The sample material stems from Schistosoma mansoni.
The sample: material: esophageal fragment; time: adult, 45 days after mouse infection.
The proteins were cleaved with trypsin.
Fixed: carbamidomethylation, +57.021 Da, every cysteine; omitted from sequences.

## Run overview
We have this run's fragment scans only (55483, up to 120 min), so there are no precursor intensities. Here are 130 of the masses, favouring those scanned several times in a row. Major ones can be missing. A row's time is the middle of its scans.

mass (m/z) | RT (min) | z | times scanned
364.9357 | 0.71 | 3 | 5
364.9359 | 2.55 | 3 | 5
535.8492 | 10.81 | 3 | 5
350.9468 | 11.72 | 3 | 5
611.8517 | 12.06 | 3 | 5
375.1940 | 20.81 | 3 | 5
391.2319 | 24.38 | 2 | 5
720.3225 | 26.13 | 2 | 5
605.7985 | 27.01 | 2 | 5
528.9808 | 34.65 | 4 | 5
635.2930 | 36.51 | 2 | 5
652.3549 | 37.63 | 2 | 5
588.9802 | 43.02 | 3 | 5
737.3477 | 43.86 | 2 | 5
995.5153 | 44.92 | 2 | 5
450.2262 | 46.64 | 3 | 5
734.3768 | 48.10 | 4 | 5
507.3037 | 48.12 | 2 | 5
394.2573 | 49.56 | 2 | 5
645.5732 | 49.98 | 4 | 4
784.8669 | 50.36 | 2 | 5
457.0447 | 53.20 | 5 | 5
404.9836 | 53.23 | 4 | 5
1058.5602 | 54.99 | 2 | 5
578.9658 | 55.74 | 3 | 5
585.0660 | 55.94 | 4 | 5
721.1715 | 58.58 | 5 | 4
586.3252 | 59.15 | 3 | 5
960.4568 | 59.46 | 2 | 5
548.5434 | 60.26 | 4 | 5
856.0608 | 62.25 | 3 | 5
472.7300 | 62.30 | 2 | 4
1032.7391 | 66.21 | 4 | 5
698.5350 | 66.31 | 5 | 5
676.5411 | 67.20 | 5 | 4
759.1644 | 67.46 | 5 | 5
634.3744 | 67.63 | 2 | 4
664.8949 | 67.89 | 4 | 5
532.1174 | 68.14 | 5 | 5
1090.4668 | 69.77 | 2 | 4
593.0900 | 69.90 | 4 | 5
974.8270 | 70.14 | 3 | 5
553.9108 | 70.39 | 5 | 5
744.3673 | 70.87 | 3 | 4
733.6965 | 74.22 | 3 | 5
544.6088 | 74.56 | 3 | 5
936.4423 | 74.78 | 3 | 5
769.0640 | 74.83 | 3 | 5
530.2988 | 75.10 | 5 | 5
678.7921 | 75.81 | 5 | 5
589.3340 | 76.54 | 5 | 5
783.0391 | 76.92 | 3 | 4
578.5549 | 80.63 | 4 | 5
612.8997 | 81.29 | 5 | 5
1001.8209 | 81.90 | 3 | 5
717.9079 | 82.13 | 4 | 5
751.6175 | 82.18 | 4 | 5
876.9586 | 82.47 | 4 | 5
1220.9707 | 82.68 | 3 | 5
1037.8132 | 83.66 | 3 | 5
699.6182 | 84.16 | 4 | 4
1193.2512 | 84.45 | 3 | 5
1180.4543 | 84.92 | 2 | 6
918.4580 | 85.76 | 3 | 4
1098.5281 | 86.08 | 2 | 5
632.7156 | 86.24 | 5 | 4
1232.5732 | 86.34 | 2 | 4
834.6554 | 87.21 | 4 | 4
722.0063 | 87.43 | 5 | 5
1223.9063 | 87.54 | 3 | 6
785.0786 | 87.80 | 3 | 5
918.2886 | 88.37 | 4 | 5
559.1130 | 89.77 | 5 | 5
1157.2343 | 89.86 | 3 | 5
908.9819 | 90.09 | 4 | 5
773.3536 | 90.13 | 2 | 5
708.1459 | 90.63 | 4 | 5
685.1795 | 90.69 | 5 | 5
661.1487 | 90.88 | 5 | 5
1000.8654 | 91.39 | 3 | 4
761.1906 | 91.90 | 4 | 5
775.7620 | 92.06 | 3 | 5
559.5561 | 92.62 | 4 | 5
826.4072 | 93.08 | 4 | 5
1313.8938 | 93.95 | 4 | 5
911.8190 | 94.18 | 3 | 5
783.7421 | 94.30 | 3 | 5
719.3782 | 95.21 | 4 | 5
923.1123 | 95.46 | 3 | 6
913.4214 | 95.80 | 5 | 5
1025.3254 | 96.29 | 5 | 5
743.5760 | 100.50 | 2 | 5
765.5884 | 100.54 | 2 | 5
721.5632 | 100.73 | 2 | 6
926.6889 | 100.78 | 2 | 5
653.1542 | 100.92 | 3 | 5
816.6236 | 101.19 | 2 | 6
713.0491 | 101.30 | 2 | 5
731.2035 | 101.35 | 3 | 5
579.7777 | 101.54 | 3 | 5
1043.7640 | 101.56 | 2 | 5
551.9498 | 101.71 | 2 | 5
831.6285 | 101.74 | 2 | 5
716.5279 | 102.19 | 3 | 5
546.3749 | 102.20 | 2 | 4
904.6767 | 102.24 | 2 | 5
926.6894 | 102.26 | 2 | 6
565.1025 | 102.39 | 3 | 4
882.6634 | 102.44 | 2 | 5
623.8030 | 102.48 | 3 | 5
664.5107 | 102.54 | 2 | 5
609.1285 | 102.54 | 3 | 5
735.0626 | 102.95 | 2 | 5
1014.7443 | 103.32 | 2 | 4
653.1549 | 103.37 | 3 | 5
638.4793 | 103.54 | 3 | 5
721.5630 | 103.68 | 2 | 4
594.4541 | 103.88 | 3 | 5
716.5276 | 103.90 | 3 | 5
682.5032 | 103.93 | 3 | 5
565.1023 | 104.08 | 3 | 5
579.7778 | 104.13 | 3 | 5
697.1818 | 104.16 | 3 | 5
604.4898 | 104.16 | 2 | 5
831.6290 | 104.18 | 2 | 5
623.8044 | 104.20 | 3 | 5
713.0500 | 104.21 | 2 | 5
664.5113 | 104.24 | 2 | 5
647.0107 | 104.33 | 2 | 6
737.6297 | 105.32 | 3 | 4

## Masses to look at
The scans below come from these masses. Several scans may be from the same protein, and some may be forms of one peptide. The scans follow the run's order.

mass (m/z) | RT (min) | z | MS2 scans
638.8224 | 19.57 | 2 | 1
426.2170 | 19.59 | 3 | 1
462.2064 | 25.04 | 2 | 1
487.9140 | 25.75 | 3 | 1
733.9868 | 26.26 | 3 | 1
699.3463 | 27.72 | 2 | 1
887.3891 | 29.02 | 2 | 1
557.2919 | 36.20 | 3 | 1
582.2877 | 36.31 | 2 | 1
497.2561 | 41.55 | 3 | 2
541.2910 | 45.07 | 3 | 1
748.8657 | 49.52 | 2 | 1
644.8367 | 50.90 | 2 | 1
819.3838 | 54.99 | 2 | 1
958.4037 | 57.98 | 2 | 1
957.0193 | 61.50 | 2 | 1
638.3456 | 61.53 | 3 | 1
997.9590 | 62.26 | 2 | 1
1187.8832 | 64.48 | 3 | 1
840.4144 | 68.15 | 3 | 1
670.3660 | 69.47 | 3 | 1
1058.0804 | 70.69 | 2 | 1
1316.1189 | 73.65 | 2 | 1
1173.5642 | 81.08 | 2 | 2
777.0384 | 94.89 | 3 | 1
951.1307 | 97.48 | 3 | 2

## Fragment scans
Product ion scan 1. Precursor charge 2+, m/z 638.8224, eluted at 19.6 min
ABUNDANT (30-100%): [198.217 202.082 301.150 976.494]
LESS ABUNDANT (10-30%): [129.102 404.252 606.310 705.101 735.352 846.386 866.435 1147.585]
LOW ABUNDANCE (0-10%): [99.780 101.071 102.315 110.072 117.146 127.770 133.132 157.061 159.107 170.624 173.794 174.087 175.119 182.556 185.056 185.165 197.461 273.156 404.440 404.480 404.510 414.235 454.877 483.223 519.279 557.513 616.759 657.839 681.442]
Identified fragments:
y3	404.252
y4	519.279
y5	606.310
y6	735.352
y8	976.494
b2	202.082
b3	301.150
b4	414.235
y1-H2O	129.102
y7-NH3	846.386
b2-NH3	185.056
a2	174.087
a3	273.156
Q immonium	101.071
Proposed peptides:
1) SNVLQESDKEK (0.99)
Source protein: Hepatopoietin-A (A0A3Q0KP79)

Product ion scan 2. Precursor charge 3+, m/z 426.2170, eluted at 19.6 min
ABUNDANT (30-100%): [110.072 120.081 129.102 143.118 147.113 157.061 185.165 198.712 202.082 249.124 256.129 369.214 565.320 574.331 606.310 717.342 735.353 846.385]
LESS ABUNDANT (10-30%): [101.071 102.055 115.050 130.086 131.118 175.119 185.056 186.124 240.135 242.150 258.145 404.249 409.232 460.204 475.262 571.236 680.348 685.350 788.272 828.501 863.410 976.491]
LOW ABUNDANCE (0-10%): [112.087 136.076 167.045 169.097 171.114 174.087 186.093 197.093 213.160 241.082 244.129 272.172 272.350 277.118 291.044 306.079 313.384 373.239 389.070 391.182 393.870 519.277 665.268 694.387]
The same neutral mass as scan 1, in a different charge state and at about the same time. Recurring here: scan 1's b2, y3, y4, y5, y6 and y8.
Identified fragments:
y1	147.113
y3	404.249
y4	519.277
y5	606.310
y6	735.353
y7	863.410
y8	976.491
b2	202.082
y1-H2O	129.102
y1-NH3	130.086
y2-H2O	258.145
y6-H2O	717.342
y7-NH3	846.385
b2-NH3	185.056
a2	174.087
internal ESDK	460.204
Q immonium	101.071
E immonium	102.055
Proposed peptides:
1) SNVLQESDKEK (0.99)
Source protein: Hepatopoietin-A (A0A3Q0KP79)

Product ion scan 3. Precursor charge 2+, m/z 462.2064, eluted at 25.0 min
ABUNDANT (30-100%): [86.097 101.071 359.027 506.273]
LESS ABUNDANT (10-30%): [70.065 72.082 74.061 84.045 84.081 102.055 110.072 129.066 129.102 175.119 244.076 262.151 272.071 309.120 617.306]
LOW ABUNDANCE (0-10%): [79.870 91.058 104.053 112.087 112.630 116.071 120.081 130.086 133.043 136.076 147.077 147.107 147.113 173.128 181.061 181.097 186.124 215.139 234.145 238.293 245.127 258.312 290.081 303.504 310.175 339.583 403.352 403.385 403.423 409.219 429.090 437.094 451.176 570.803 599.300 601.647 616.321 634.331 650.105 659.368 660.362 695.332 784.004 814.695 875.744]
Identified fragments:
y1	175.119
y2	262.151
y3	409.219
y4	506.273
y5	634.331
b2	290.081
y2-NH3	245.127
y5-H2O	616.321
y5-NH3	617.306
b2-H2O	272.071
a1	102.055
P immonium	70.065
E-H2O immonium	84.045
Q immonium	101.071
R-NH3 immonium	112.087
F immonium	120.081
C(cam) immonium	133.043
Proposed peptides:
1) ECQPFSR (0.95)
Source protein: Hepatopoietin-A (A0A3Q0KP79)

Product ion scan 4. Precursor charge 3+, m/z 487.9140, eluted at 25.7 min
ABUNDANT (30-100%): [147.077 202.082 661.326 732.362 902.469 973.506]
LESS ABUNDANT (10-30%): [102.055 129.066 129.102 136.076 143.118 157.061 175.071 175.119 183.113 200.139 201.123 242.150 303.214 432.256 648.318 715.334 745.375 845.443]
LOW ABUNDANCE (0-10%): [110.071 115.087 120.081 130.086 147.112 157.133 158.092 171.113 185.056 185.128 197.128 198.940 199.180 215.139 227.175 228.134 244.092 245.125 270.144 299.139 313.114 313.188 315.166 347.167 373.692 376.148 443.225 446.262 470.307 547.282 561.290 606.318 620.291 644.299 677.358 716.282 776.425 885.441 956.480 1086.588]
Identified fragments:
y1	175.119
y2	303.214
y3	432.256
y4	547.282
y5	661.326
y6	732.362
y7	845.443
y8	902.469
y9	973.506
y10	1086.588
b2	175.071
b4	376.148
y1-NH3	158.092
y5-NH3	644.299
y6-NH3	715.334
y8-NH3	885.441
y8-NH3++	443.225
y9-NH3	956.480
b2-H2O	157.061
b3-H2O	244.092
a2	147.077
internal AG	129.066
internal GI-CO	143.118
internal IA-CO	157.133
internal GI	171.113
internal IA	185.128
internal NI-CO	200.139
internal SN	202.082
internal NI	228.134
internal IAG	242.150
internal AGIA	313.188
internal SNI	315.166
E immonium	102.055
Proposed peptides:
1) SSSNIAGIANDEKR (0.99)
Source protein: GMP synthase (glutamine-hydrolyzing) (G4M0Y0)

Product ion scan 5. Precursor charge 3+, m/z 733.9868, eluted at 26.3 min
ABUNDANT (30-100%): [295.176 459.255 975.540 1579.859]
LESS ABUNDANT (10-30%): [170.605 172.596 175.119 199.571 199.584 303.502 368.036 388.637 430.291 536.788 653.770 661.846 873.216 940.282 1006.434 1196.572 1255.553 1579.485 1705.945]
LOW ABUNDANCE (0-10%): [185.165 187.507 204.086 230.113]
Identified fragments:
y4	459.255
b2	230.113
b10	1006.434
Proposed peptides:
1) TQSDSEISTGTSDETSDPNTK (0.60)
Source protein: GMP synthase (glutamine-hydrolyzing) (G4M0Y0), if the peptide is right

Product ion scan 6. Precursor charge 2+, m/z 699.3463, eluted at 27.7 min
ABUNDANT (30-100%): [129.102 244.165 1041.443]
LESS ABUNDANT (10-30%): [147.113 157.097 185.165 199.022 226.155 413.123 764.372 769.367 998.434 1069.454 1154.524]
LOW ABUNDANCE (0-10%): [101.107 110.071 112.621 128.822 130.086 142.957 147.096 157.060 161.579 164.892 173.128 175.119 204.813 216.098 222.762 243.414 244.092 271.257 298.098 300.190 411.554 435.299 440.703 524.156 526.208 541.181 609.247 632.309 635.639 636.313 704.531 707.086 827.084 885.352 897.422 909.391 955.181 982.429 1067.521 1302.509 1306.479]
Identified fragments:
y1	147.113
y2	244.165
y5	632.309
y6	769.367
y7	897.422
y9	1067.521
b2	157.097
b10	1041.443
b11	1154.524
y1-NH3	130.086
y2-H2O	226.155
y7-NH3++	440.703
b9-NH3	909.391
a2	129.102
internal HC	298.098
internal HCD	413.123
internal HCDI	526.208
internal QHCD	541.181
K immonium	101.107
H immonium	110.071
Proposed peptides:
1) GVSSGIQHCDIPK (0.99)
Source protein: Hepatopoietin-A (A0A3Q0KP79)

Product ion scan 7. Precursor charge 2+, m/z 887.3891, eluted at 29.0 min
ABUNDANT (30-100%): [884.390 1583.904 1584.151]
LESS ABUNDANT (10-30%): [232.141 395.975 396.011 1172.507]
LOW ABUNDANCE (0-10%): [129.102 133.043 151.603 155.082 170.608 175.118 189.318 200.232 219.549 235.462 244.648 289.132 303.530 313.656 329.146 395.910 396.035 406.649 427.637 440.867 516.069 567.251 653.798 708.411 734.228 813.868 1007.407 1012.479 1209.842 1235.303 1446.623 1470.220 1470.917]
Identified fragments:
y1	175.118
y2	232.141
y5	567.251
y8	884.390
y9	1012.479
y10	1172.507
b3	329.146
C(cam) immonium	133.043
Proposed peptides:
1) QAECICKPGYYGDGR (0.99)
Source protein: Hepatopoietin-A (A0A3Q0KP79)

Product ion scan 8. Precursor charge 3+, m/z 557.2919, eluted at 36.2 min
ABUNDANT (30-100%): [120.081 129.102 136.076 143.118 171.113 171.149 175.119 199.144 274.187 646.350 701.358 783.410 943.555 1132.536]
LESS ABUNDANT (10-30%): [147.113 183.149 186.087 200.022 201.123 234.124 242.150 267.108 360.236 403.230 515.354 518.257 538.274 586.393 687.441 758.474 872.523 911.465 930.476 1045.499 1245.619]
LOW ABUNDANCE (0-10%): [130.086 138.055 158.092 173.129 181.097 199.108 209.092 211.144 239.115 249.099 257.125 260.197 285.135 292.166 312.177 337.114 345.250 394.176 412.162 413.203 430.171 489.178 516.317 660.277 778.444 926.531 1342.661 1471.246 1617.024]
Identified fragments:
y1	175.119
y2	274.187
y3	403.230
y4	518.257
y5	646.350
y6	783.410
y7	930.476
y8	1045.499
y9	1132.536
y10	1245.619
y11	1342.661
b2	199.144
y1-NH3	158.092
a2	171.149
internal PLSD	413.203
F immonium	120.081
Proposed peptides:
1) VVEPLSDFHKDEVR (0.99)
Source protein: GMP synthase (glutamine-hydrolyzing) (G4M0Y0)
Further peaks fit a co-eluting peptide: AVANATAGLVVK (2+), giving y1 147.113, b2 171.113, b3 242.150, y3 345.250, y5 515.354, y6 586.393, y7 687.441, y8 758.474, y9 872.523, y10 943.555

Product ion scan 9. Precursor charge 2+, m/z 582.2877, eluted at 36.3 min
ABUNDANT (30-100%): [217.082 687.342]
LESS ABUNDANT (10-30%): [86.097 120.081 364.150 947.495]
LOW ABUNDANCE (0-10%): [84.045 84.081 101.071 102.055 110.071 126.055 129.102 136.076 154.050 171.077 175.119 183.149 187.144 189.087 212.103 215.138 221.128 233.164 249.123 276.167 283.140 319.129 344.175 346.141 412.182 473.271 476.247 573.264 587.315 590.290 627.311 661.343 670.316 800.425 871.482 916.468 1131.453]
Identified fragments:
y1	175.119
y2	276.167
y4	476.247
y5	590.290
y6	687.342
y6++	344.175
y7	800.425
y8	947.495
b2	217.082
b3	364.150
y5-NH3	573.264
b3-H2O	346.141
b6-H2O	670.316
a2	189.087
internal PN	212.103
internal PNA	283.140
internal PNAE	412.182
E-H2O immonium	84.045
L/I immonium	86.097
E immonium	102.055
F immonium	120.081
Proposed peptides:
1) SEFIPNAETR (0.99)
Source protein: Hepatopoietin-A (A0A3Q0KP79)

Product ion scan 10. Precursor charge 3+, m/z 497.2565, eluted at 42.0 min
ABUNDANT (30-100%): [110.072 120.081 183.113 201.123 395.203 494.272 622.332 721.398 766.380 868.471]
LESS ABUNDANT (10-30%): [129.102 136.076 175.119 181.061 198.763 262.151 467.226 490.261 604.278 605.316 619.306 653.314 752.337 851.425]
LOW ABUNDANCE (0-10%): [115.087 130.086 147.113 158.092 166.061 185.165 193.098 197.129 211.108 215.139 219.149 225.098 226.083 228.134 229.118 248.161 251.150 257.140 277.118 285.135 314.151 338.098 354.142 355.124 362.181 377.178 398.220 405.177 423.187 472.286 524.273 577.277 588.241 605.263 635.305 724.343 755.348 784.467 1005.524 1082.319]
Identified fragments:
y1	175.119
y3	395.203
y4	494.272
y5	622.332
y6	721.398
y7	868.471
y8	1005.524
y1-NH3	158.092
b2-H2O	225.098
b2-NH3	226.083
b3-H2O	354.142
b3-NH3	355.124
b4-H2O	467.226
b5-H2O	604.278
b5-NH3	605.263
b6-NH3	752.337
internal VQ	228.134
internal IH	251.150
internal HF-CO	257.140
internal HF	285.135
internal IHF	398.220
H immonium	110.072
F immonium	120.081
Y immonium	136.076
Proposed peptides:
1) QNEIHFVQVGYR (0.99)
Source protein: Hepatopoietin-A (A0A3Q0KP79)

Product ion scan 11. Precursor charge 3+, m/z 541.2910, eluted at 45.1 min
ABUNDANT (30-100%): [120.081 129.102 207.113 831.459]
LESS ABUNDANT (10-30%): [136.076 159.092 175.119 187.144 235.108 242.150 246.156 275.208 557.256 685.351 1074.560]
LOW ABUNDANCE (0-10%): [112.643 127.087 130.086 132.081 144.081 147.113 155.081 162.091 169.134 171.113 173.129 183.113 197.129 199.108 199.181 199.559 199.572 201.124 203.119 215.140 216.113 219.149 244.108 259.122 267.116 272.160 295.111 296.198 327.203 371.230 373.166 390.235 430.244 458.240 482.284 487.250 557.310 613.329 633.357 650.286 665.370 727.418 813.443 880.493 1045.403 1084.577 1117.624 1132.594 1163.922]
Identified fragments:
y1	147.113
y2	275.208
y3	390.235
y5	633.357
y7	831.459
y9	1074.560
b2	235.108
y1-H2O	129.102
y1-NH3	130.086
y4-H2O	487.250
y7-H2O	813.443
a2	207.113
internal LG	171.113
internal VT-CO	173.129
internal VT-H2O	183.113
internal TL-CO	187.144
internal TL-H2O	197.129
internal PT	199.108
internal VT	201.124
internal TL	215.140
internal GW-CO	216.113
internal GW	244.108
internal TLG	272.160
internal PTK	327.203
internal VTLG	371.230
internal TLGW	458.240
internal PTKDD	557.256
internal PTKDDK	685.351
F immonium	120.081
W immonium	159.092
Proposed peptides:
1) SFVTLGWPTKDDKK (0.99)
Source protein: Hepatopoietin-A (A0A3Q0KP79)

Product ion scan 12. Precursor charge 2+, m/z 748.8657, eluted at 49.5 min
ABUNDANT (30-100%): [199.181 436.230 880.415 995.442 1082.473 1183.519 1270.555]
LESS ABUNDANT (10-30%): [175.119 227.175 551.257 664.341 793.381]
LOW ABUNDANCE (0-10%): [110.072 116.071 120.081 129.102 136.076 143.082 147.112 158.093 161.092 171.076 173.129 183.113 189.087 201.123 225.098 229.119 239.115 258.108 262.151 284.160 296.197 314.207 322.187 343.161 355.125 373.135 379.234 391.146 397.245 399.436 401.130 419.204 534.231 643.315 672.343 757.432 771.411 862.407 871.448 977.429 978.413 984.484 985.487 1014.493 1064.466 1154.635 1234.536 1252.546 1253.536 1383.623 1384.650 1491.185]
Identified fragments:
y1	175.119
y2	322.187
y3	436.230
y4	551.257
y5	664.341
y6	793.381
y7	880.415
y8	995.442
y9	1082.473
y10	1183.519
y11	1270.555
b2	227.175
b3	314.207
y1-NH3	158.093
y3-NH3	419.204
y4-NH3	534.231
y7-H2O	862.407
y8-H2O	977.429
y8-NH3	978.413
y9-H2O	1064.466
y11-H2O	1252.546
y11-NH3	1253.536
b3-H2O	296.197
b4-H2O	397.245
a2	199.181
internal ST-CO	161.092
internal ST-H2O	171.076
internal LS-CO	173.129
internal LS-H2O	183.113
internal ST	189.087
internal LS	201.123
internal LD	229.119
internal LDN	343.161
internal STSD	391.146
F immonium	120.081
Proposed peptides:
1) LLSTSDSELDNFR (0.99)
Source protein: Hepatopoietin-A (A0A3Q0KP79)

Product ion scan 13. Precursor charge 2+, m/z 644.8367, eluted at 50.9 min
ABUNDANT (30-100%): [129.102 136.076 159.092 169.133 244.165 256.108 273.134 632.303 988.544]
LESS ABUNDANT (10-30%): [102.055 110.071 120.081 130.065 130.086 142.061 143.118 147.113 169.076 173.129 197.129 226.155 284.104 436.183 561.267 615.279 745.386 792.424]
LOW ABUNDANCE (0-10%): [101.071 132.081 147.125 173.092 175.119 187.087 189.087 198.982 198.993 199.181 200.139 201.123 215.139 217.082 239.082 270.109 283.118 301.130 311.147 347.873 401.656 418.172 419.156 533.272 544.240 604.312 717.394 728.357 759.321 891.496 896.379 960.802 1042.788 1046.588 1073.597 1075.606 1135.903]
Identified fragments:
y1	147.113
y2	244.165
y7	792.424
y8	891.496
y9	988.544
b2	301.130
y1-H2O	129.102
y1-NH3	130.086
y2-H2O	226.155
b2-H2O	283.118
b2-NH3	284.104
a2	273.134
internal PV-CO	169.133
internal PV	197.129
internal SNYA	436.183
internal PVSNY	561.267
internal PVSNYA	632.303
Y immonium	136.076
W immonium	159.092
Proposed peptides:
1) NWPVSNYAIPK (0.99)
Source protein: Hepatopoietin-A (A0A3Q0KP79)

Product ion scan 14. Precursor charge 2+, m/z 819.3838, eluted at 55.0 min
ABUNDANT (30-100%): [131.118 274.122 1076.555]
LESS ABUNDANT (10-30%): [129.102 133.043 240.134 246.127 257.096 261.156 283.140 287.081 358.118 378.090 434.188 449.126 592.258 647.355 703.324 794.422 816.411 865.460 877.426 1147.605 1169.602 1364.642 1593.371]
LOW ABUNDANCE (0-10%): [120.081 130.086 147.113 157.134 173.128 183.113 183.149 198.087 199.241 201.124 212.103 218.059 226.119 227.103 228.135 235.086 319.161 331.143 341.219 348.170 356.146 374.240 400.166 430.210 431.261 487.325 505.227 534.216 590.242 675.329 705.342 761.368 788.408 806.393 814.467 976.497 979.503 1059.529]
Identified fragments:
y1	147.113
y2	261.156
y3	374.240
y4	487.325
y5	647.355
y6	794.422
y7	865.460
y8	979.503
y9	1076.555
y12	1364.642
b2	274.122
b3	331.143
y1-H2O	129.102
y1-NH3	130.086
y9-NH3	1059.529
a2	246.127
internal APN	283.140
internal LLN	341.219
internal CGC	378.090
internal PNAF	430.210
internal CGCA	449.126
internal PNAFC	590.242
internal PNAFCL	703.324
F immonium	120.081
C(cam) immonium	133.043
Proposed peptides:
1) LCGCAPNAFCLLNK (0.99)
Source protein: Hepatopoietin-A (A0A3Q0KP79)

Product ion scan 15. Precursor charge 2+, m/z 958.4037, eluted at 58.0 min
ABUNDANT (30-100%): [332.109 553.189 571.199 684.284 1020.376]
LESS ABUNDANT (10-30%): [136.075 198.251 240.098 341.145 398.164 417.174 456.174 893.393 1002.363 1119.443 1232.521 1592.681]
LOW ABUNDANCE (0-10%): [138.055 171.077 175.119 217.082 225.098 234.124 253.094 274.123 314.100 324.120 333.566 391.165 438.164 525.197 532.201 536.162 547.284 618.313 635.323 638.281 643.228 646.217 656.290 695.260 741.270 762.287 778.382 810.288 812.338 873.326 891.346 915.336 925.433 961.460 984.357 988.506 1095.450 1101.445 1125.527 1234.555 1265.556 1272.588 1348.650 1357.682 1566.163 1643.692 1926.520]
Identified fragments:
y4	417.174
y5	532.201
y7	762.287
y9	1020.376
y10	1119.443
y11	1232.521
b2	240.098
b3	341.145
b4	456.174
b5	571.199
b6	684.284
y6-H2O	643.228
y8-H2O	873.326
y9-H2O	1002.363
b3-NH3	324.120
b4-H2O	438.164
b5-H2O	553.189
a6	656.290
internal TD	217.082
internal HS	225.098
internal DH	253.094
internal TDD-H2O	314.100
internal TDD	332.109
Proposed peptides:
1) [Gln->pyro-Glu]-QQTDDILVEETEDHSSS (0.99)
Source protein: Hepatopoietin-A (A0A3Q0KP79)

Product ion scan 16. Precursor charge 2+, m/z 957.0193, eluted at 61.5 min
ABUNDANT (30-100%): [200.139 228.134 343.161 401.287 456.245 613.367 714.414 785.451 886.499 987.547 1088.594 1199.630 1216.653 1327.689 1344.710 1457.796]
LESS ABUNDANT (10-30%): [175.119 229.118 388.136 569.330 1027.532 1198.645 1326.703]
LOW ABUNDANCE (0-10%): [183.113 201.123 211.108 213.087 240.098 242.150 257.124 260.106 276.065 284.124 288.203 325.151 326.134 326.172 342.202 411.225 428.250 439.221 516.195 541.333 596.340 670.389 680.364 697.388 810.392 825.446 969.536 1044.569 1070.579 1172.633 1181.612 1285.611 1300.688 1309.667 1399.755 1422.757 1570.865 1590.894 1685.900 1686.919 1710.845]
Identified fragments:
y1	175.119
y2	288.203
y3	401.287
y5	613.367
y6	714.414
y7	785.451
y8	886.499
y9	987.547
y10	1088.594
y11	1216.653
y12	1344.710
y13	1457.796
y15	1685.900
b2	228.134
b3	343.161
b4	456.245
b5	569.330
b6	697.388
b7	825.446
b9	1027.532
b11	1199.630
y5-NH3	596.340
y9-H2O	969.536
y10-H2O	1070.579
y11-H2O	1198.645
y12-H2O	1326.703
y12-NH3	1327.689
b2-NH3	211.108
b3-H2O	325.151
b3-NH3	326.134
b4-NH3	439.221
b6-NH3	680.364
b11-H2O	1181.612
a2	200.139
a4	428.250
a5	541.333
internal ID-CO	201.123
internal PD	213.087
internal ID	229.118
internal LQ	242.150
internal QQ	257.124
internal PDI	326.172
internal IDL	342.202
Proposed peptides:
1) NIDLLQQTTTATPDIIR (0.99)
Source protein: Hepatopoietin-A (A0A3Q0KP79)

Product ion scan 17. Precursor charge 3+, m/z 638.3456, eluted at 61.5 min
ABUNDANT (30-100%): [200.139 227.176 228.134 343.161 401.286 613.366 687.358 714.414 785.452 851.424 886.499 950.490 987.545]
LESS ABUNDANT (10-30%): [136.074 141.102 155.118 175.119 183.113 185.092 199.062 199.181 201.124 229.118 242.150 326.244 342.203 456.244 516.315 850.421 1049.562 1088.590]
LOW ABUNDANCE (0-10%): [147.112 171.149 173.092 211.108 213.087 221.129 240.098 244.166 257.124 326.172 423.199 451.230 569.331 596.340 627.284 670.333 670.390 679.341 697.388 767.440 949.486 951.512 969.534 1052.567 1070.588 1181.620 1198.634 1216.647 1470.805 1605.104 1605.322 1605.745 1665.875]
The same neutral mass as scan 16, in a different charge state and at about the same time. Shared peaks include that scan's y3, y5, y6, y7, y8, y9, y10 and y11.
Identified fragments:
y1	175.119
y3	401.286
y4	516.315
y5	613.366
y6	714.414
y7	785.452
y8	886.499
y9	987.545
y10	1088.590
y11	1216.647
b2	228.134
b3	343.161
b4	456.244
b5	569.331
b6	697.388
y5-NH3	596.340
y7-H2O	767.440
y9-H2O	969.534
y10-H2O	1070.588
y11-H2O	1198.634
b2-NH3	211.108
b11-H2O	1181.620
a2	200.139
internal TA	173.092
internal PD-CO	185.092
internal ID-CO	201.124
internal PD	213.087
internal ID	229.118
internal LQ	242.150
internal QQ	257.124
internal PDI	326.172
internal IDL	342.203
Proposed peptides:
1) NIDLLQQTTTATPDIIR (0.90)
Source protein: Hepatopoietin-A (A0A3Q0KP79)
Further peaks fit a co-eluting peptide: LLVVYPWTQR (2+), giving b2 227.176, b3 326.244, y5 687.358, y6 850.421, y7 949.486

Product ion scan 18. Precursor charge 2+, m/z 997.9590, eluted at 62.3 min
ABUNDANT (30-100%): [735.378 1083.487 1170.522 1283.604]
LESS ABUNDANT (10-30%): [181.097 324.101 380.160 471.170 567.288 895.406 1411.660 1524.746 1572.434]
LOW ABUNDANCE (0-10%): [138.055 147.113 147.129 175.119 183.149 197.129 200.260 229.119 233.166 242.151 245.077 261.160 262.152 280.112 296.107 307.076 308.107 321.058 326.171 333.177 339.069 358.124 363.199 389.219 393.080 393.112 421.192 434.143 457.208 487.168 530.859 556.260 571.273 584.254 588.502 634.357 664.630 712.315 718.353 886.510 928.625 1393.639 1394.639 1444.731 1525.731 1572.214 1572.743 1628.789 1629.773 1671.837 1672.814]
Identified fragments:
y1	175.119
y2	262.152
y3	363.199
y5	567.288
y7	735.378
y8	895.406
y10	1083.487
y11	1170.522
y12	1283.604
y13	1411.660
y14	1524.746
b2	324.101
b3	471.170
b4	584.254
b5	712.315
y7-NH3	718.353
y13-H2O	1393.639
y13-NH3	1394.639
a2	296.107
a4	556.260
internal FL-CO	233.166
internal LQ	242.151
internal FL	261.160
internal CF-CO	280.112
internal CF	308.107
internal FLQ	389.219
internal CFL	421.192
Proposed peptides:
1) YCFLQLSSTCPAGFTSR (0.99)
Source protein: Hepatopoietin-A (A0A3Q0KP79)

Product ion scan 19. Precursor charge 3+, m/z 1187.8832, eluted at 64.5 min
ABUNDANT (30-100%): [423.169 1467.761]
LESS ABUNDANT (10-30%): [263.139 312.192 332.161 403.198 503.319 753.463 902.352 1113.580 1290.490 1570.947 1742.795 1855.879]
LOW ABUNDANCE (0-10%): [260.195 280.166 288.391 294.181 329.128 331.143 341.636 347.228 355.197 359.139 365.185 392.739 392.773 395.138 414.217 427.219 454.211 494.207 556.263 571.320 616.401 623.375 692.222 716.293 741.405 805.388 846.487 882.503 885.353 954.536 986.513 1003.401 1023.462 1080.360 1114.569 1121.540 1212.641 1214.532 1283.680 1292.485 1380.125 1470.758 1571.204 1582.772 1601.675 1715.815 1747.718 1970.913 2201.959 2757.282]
Identified fragments:
y2	260.195
y3	347.228
y5	503.319
y6	616.401
y7	753.463
y8	882.503
y10	1113.580
y11	1212.641
y12	1283.680
y14	1467.761
y15	1582.772
y16	1742.795
y17	1855.879
y18	1970.913
y20	2201.959
y25	2757.282
b2	263.139
b3	423.169
b4	494.207
b7	805.388
y22-H2O++	1214.532
internal PIT-H2O	294.181
internal PIT	312.192
internal CAP	329.128
internal VCA	331.143
internal PSAV	355.197
internal PLTD	427.219
internal PLTDE	556.263
internal PITPLT	623.375
internal PLTDEC	716.293
Proposed peptides:
1) YVCAPITPLTDECADLCDPSAVCAEHLGVSLK (0.99)
Source protein: Hepatopoietin-A (A0A3Q0KP79)

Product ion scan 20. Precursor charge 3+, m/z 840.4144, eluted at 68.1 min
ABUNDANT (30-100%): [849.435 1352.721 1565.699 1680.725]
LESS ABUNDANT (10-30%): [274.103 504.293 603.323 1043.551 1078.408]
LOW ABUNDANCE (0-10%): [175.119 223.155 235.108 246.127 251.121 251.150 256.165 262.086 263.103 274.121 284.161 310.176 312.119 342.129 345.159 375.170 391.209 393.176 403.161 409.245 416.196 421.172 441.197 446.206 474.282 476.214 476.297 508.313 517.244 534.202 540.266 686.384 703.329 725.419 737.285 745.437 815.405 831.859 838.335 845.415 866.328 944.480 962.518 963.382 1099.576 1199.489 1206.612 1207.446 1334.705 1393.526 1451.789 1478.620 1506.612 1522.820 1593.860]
Identified fragments:
y2	310.176
y3	409.245
y4	508.313
y7	849.435
y8	962.518
y9	1099.576
y12	1352.721
y13	1451.789
y14	1522.820
y15	1593.860
b3	274.103
b4	421.172
y12-H2O	1334.705
b4-H2O	403.161
b5-H2O	534.202
a4	393.176
internal IAA	256.165
internal PED	342.129
internal CIA	345.159
internal TCI	375.170
internal PGVH	391.209
internal CIAA	416.196
internal PEDV	441.197
internal TCIA	446.206
internal PGVHI	504.293
internal PEDVV	540.266
internal PEDVVY	703.329
Proposed peptides:
1) SADFMTCIAAVPGVHIPEDVVYK (0.99)
Source protein: GMP synthase (glutamine-hydrolyzing) (G4M0Y0)

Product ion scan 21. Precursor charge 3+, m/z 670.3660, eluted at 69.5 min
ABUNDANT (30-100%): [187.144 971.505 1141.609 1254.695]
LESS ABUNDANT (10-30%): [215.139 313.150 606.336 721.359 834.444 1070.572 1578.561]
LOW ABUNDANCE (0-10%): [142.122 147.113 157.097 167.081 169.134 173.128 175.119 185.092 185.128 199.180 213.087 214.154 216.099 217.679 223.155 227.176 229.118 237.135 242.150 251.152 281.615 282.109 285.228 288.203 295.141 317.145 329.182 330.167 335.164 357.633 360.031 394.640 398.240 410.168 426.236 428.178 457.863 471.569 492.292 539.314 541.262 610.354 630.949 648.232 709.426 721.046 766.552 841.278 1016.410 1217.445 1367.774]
Identified fragments:
y1	175.119
y2	288.203
y4	492.292
y5	606.336
y6	721.359
y7	834.444
y8	971.505
y9	1070.572
y10	1141.609
y11	1254.695
y12	1367.774
b2	215.139
b3	330.167
a2	187.144
internal PS-CO	157.097
internal PS-H2O	167.081
internal PS	185.092
internal IA	185.128
internal II-CO	199.180
internal DP	213.087
internal QI-CO	214.154
internal SQ	216.099
internal HI-CO	223.155
internal II	227.176
internal LD	229.118
internal VH	237.135
internal QI	242.150
internal HI	251.152
internal PSQ-H2O	295.141
internal PSQ	313.150
internal SQI	329.182
internal PSQI	426.236
internal DPSQ	428.178
internal PSQIIA	610.354
Proposed peptides:
1) TLDPSQIIAVHIDNGFLR (0.99)
Source protein: GMP synthase (glutamine-hydrolyzing) (G4M0Y0)

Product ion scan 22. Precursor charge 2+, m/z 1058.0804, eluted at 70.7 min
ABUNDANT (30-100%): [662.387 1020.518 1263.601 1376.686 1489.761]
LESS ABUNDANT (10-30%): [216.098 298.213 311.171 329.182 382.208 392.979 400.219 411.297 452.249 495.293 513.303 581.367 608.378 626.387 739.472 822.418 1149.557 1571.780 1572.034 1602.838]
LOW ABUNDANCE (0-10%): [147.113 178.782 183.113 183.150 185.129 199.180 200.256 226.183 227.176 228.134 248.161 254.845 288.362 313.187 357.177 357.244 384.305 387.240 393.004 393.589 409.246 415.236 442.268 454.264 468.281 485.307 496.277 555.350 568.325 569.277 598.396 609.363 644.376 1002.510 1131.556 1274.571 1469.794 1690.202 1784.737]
Identified fragments:
y1	147.113
y2	248.161
y4	452.249
y6	662.387
y7	822.418
y9	1020.518
y10	1149.557
y11	1263.601
y12	1376.686
y13	1489.761
b3	329.182
b4	442.268
b5	513.303
b6	626.387
b7	739.472
y6-H2O	644.376
y9-H2O	1002.510
y10-H2O	1131.556
b2-H2O	183.113
b3-H2O	311.171
b5-H2O	495.293
b5-NH3	496.277
b6-H2O	608.378
b6-NH3	609.363
a5	485.307
a6	598.396
internal LA	185.129
internal LL-CO	199.180
internal SQ	216.098
internal LL	227.176
internal IN	228.134
internal LAL	298.213
internal QLA	313.187
internal INE	357.177
internal SQLA	400.219
internal LALL	411.297
internal PIGF	415.236
internal PTCPI	569.277
Proposed peptides:
1) ISQLALLINEPTCPIGFTK (0.99)
Source protein: Hepatopoietin-A (A0A3Q0KP79)

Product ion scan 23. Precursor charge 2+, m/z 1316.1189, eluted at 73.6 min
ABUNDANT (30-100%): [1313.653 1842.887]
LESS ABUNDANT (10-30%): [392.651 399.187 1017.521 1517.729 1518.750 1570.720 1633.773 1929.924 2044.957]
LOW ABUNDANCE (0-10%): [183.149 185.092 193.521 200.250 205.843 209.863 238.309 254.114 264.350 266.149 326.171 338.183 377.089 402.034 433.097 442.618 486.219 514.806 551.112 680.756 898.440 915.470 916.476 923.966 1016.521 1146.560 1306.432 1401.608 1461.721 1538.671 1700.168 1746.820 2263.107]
Identified fragments:
y2	338.183
y7	915.470
y8	1016.521
y11	1313.653
y13	1517.729
y16	1842.887
y17	1929.924
y18	2044.957
y7-NH3	898.440
internal SP	185.092
internal PID	326.171
internal PSVD	399.187
internal PSVDS	486.219
Proposed peptides:
1) TDSPSVDSPIDGFPAETGPFYLYR (0.90)
Source protein: Hepatopoietin-A (A0A3Q0KP79)

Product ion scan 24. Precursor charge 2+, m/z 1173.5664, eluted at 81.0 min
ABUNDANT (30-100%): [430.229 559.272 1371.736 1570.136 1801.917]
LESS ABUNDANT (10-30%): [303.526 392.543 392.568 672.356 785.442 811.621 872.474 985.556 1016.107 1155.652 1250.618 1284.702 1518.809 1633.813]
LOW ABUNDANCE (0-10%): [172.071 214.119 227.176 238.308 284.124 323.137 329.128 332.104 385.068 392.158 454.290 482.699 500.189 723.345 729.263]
Identified fragments:
y4	430.229
y5	559.272
y6	672.356
y7	785.442
y8	872.474
y9	985.556
y11	1155.652
y12	1284.702
y13	1371.736
y14	1518.809
y15	1633.813
y17	1801.917
b2	214.119
internal NG	172.071
internal LL	227.176
internal PAD	284.124
internal CPA	329.128
internal GNC	332.104
Proposed peptides:
1) VNGNCPADFSEGLLSILEGPEK (0.99)
Source protein: Hepatopoietin-A (A0A3Q0KP79)

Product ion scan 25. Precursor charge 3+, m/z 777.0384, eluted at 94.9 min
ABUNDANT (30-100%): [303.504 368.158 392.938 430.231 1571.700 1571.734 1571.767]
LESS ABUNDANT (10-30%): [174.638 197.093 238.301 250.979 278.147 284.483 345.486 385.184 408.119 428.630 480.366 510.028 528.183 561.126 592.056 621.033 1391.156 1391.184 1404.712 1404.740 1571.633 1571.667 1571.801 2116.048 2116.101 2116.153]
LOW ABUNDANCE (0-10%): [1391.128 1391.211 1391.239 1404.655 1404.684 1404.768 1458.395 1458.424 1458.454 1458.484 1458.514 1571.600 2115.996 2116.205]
Identified fragments:
y4	430.231
b2	197.093
b4	368.158
b5	528.183
y20-NH3	2115.996
Proposed peptides:
1) VN[Ammonia-loss]GNCPADFSEGLLSILEGPEK (0.25)
2) VNGN[Ammonia-loss]CPADFSEGLLSILEGPEK (0.10)
Source protein: Hepatopoietin-A (A0A3Q0KP79), if the peptide is right

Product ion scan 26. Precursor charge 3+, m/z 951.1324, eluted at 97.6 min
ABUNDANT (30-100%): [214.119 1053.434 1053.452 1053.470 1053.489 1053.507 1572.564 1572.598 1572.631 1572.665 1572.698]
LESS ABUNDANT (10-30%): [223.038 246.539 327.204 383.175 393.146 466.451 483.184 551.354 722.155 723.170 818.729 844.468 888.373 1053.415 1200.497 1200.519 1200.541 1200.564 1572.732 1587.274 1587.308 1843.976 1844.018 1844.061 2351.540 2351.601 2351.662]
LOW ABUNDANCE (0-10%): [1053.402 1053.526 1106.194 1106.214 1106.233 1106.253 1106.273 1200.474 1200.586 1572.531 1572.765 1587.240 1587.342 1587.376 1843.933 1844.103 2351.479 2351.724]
Identified fragments:
y8	1053.470
y9	1200.541
b2	214.119
b3	327.204
Proposed peptides:
1) NVLPDETLSDVLQNLFPEISCEYR (0.60)
Source protein: Hepatopoietin-A (A0A3Q0KP79), if the peptide is right

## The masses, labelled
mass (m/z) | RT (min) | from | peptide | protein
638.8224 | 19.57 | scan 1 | SNVLQESDKEK | Hepatopoietin-A (A0A3Q0KP79)
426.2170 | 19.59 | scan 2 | SNVLQESDKEK | Hepatopoietin-A (A0A3Q0KP79)
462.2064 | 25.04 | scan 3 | ECQPFSR | Hepatopoietin-A (A0A3Q0KP79)
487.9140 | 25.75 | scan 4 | SSSNIAGIANDEKR | GMP synthase (glutamine-hydrolyzing) (G4M0Y0)
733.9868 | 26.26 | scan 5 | TQSDSEISTGTSDETSDPNTK (uncertain) | GMP synthase (glutamine-hydrolyzing) (G4M0Y0), if the peptide is right
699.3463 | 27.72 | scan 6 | GVSSGIQHCDIPK | Hepatopoietin-A (A0A3Q0KP79)
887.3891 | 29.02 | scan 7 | QAECICKPGYYGDGR | Hepatopoietin-A (A0A3Q0KP79)
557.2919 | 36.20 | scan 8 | VVEPLSDFHKDEVR | GMP synthase (glutamine-hydrolyzing) (G4M0Y0)
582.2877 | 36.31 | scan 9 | SEFIPNAETR | Hepatopoietin-A (A0A3Q0KP79)
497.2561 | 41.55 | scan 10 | QNEIHFVQVGYR | Hepatopoietin-A (A0A3Q0KP79)
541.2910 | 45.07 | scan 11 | SFVTLGWPTKDDKK | Hepatopoietin-A (A0A3Q0KP79)
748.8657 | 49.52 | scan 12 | LLSTSDSELDNFR | Hepatopoietin-A (A0A3Q0KP79)
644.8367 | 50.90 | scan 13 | NWPVSNYAIPK | Hepatopoietin-A (A0A3Q0KP79)
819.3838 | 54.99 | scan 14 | LCGCAPNAFCLLNK | Hepatopoietin-A (A0A3Q0KP79)
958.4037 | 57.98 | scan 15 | [Gln->pyro-Glu]-QQTDDILVEETEDHSSS | Hepatopoietin-A (A0A3Q0KP79)
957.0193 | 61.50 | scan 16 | NIDLLQQTTTATPDIIR | Hepatopoietin-A (A0A3Q0KP79)
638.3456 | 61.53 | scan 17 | NIDLLQQTTTATPDIIR | Hepatopoietin-A (A0A3Q0KP79)
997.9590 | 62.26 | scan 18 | YCFLQLSSTCPAGFTSR | Hepatopoietin-A (A0A3Q0KP79)
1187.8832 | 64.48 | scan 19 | YVCAPITPLTDECADLCDPSAVCAEHLGVSLK | Hepatopoietin-A (A0A3Q0KP79)
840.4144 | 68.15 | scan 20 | SADFMTCIAAVPGVHIPEDVVYK | GMP synthase (glutamine-hydrolyzing) (G4M0Y0)
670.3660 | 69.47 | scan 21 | TLDPSQIIAVHIDNGFLR | GMP synthase (glutamine-hydrolyzing) (G4M0Y0)
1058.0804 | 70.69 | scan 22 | ISQLALLINEPTCPIGFTK | Hepatopoietin-A (A0A3Q0KP79)
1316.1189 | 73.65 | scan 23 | TDSPSVDSPIDGFPAETGPFYLYR | Hepatopoietin-A (A0A3Q0KP79)
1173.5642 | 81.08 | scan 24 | VNGNCPADFSEGLLSILEGPEK | Hepatopoietin-A (A0A3Q0KP79)
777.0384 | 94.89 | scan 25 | VN[Ammonia-loss]GNCPADFSEGLLSILEGPEK (only a guess) | Hepatopoietin-A (A0A3Q0KP79), if the peptide is right
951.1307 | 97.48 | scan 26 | NVLPDETLSDVLQNLFPEISCEYR (uncertain) | Hepatopoietin-A (A0A3Q0KP79), if the peptide is right

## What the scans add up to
- Scans 1, 2, 3, 6, 7, 9, 10, 11, 12, 13, 14, 15, 16, 17, 18, 19, 22, 23 and 24: 17 peptides of Hepatopoietin-A (A0A3Q0KP79). These scans cover residues 180-192, 213-225, 527-555, 609-619, 631-642, 784-800, 1027-1040, 1156-1166, 1243-1264, 1279-1295, 1318-1341, 1961-2021, 2051-2057 and 2272-2288 of its 2288 residues. Scans 25 and 26 may belong here too.
- Scans 4, 8, 20 and 21: 4 peptides of GMP synthase (glutamine-hydrolyzing) (G4M0Y0). These scans cover residues 146-159, 235-252, 451-464 and 688-710 of its 739 residues. Scan 5 may belong here too.